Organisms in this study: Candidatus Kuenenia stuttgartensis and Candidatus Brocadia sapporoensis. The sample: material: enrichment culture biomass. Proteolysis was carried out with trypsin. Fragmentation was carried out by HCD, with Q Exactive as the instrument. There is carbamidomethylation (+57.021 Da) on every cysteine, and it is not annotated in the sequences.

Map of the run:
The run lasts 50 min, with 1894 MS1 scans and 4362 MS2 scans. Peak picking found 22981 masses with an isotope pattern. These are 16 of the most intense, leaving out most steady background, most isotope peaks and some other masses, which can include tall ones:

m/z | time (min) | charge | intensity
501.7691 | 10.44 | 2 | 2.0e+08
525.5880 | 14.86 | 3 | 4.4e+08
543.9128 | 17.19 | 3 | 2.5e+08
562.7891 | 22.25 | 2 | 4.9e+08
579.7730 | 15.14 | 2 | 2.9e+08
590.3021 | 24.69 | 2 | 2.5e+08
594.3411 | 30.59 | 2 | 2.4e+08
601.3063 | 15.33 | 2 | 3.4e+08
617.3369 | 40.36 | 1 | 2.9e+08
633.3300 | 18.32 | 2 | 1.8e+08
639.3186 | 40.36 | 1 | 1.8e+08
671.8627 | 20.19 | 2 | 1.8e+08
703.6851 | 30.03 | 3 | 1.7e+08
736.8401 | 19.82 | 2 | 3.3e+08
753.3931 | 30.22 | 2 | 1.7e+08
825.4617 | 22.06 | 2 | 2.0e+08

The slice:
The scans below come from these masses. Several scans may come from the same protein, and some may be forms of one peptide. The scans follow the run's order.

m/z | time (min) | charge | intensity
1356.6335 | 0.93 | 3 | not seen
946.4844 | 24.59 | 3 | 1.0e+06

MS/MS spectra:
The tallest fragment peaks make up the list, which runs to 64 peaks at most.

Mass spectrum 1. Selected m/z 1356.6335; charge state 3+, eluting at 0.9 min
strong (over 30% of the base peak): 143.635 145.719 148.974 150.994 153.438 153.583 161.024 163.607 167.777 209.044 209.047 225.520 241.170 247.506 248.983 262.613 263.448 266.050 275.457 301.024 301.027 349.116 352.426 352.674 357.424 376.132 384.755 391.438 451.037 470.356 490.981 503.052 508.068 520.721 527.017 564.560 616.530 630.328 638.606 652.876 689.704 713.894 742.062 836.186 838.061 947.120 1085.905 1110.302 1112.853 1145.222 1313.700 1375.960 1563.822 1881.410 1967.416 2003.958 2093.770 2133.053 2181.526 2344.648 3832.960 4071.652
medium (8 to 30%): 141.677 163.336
Best candidate: N(+0.98)HEEEMLALRGQTGGDVNVEMDAAPGVDLSRILNEMR (long shot); alternatively NHEEEMLALRGQTGGDVNVEMDAAPGVDLSRILNEMR with an M+1 precursor (long shot); alternatively NHEEEMLALRGQTGGDVNVEMDAAPGVDLSRILN(+0.98)EMR (long shot); alternatively CIPFM(+15.99)DFDGSKGHKPVIAMDVYDISPDDWPETLKK (long shot)
Protein: Keratin, type I cytoskeletal 16 (KRT16, P08779, Homo sapiens) (or a close relative), a common contaminant, if the peptide is right
Fragment ions, assuming the first:
153.583,y2^2

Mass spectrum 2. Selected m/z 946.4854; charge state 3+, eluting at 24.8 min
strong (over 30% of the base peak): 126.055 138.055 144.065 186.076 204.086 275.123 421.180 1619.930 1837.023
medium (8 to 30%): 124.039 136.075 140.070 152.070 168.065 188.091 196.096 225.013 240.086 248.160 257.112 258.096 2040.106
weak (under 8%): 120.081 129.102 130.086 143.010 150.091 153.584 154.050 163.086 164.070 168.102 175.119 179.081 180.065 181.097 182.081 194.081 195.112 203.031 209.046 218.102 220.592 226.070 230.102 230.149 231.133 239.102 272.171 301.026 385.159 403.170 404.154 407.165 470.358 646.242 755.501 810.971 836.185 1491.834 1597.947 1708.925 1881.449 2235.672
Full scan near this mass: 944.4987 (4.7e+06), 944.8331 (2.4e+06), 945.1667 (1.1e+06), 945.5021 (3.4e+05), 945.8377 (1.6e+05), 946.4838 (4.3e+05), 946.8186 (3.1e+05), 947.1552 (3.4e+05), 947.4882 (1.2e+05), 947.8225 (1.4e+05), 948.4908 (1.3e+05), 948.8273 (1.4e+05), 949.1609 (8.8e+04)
Best candidate: no reliable match

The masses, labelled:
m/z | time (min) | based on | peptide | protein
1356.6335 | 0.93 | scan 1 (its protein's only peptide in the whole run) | N(+0.98)HEEEMLALRGQTGGDVNVEMDAAPGVDLSRILNEMR (only a guess) | KRT16 of Homo sapiens (or a close relative), a contaminant, if the peptide is right (rests on one peptide)
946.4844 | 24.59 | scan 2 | unlabelled | -